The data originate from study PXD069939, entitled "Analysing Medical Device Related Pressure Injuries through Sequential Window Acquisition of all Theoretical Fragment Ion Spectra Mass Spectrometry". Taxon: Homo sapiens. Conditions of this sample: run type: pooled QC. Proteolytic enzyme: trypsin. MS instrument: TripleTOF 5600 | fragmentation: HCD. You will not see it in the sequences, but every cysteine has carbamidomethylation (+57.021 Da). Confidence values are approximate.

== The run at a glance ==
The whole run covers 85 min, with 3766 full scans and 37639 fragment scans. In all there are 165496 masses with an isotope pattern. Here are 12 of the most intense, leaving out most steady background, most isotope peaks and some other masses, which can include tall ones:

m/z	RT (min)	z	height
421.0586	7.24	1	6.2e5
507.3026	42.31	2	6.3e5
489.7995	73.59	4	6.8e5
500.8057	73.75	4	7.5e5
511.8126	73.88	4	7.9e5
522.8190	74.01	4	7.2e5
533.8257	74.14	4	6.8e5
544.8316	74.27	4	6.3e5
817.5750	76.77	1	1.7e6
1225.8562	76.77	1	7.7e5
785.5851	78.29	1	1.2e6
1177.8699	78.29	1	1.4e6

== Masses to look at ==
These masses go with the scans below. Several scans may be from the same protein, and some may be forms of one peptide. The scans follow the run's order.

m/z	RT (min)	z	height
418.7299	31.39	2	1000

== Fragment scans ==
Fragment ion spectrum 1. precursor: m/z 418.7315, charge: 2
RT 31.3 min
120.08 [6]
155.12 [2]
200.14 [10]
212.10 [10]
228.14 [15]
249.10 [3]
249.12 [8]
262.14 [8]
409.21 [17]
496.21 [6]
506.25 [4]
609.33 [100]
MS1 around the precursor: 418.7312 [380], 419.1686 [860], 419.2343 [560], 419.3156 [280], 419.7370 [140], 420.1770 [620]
Assignments:
m/z 120.08: imm F
m/z 200.14: a2+
m/z 228.14: b2+
m/z 262.14: y2+
m/z 409.21: y3+
m/z 609.33: y5+
Matches:
* QVISFDK (prob. 90%)

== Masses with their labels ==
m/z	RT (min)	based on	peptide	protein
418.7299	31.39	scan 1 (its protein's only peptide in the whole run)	QVISFDK	TBX18 (rests on one peptide)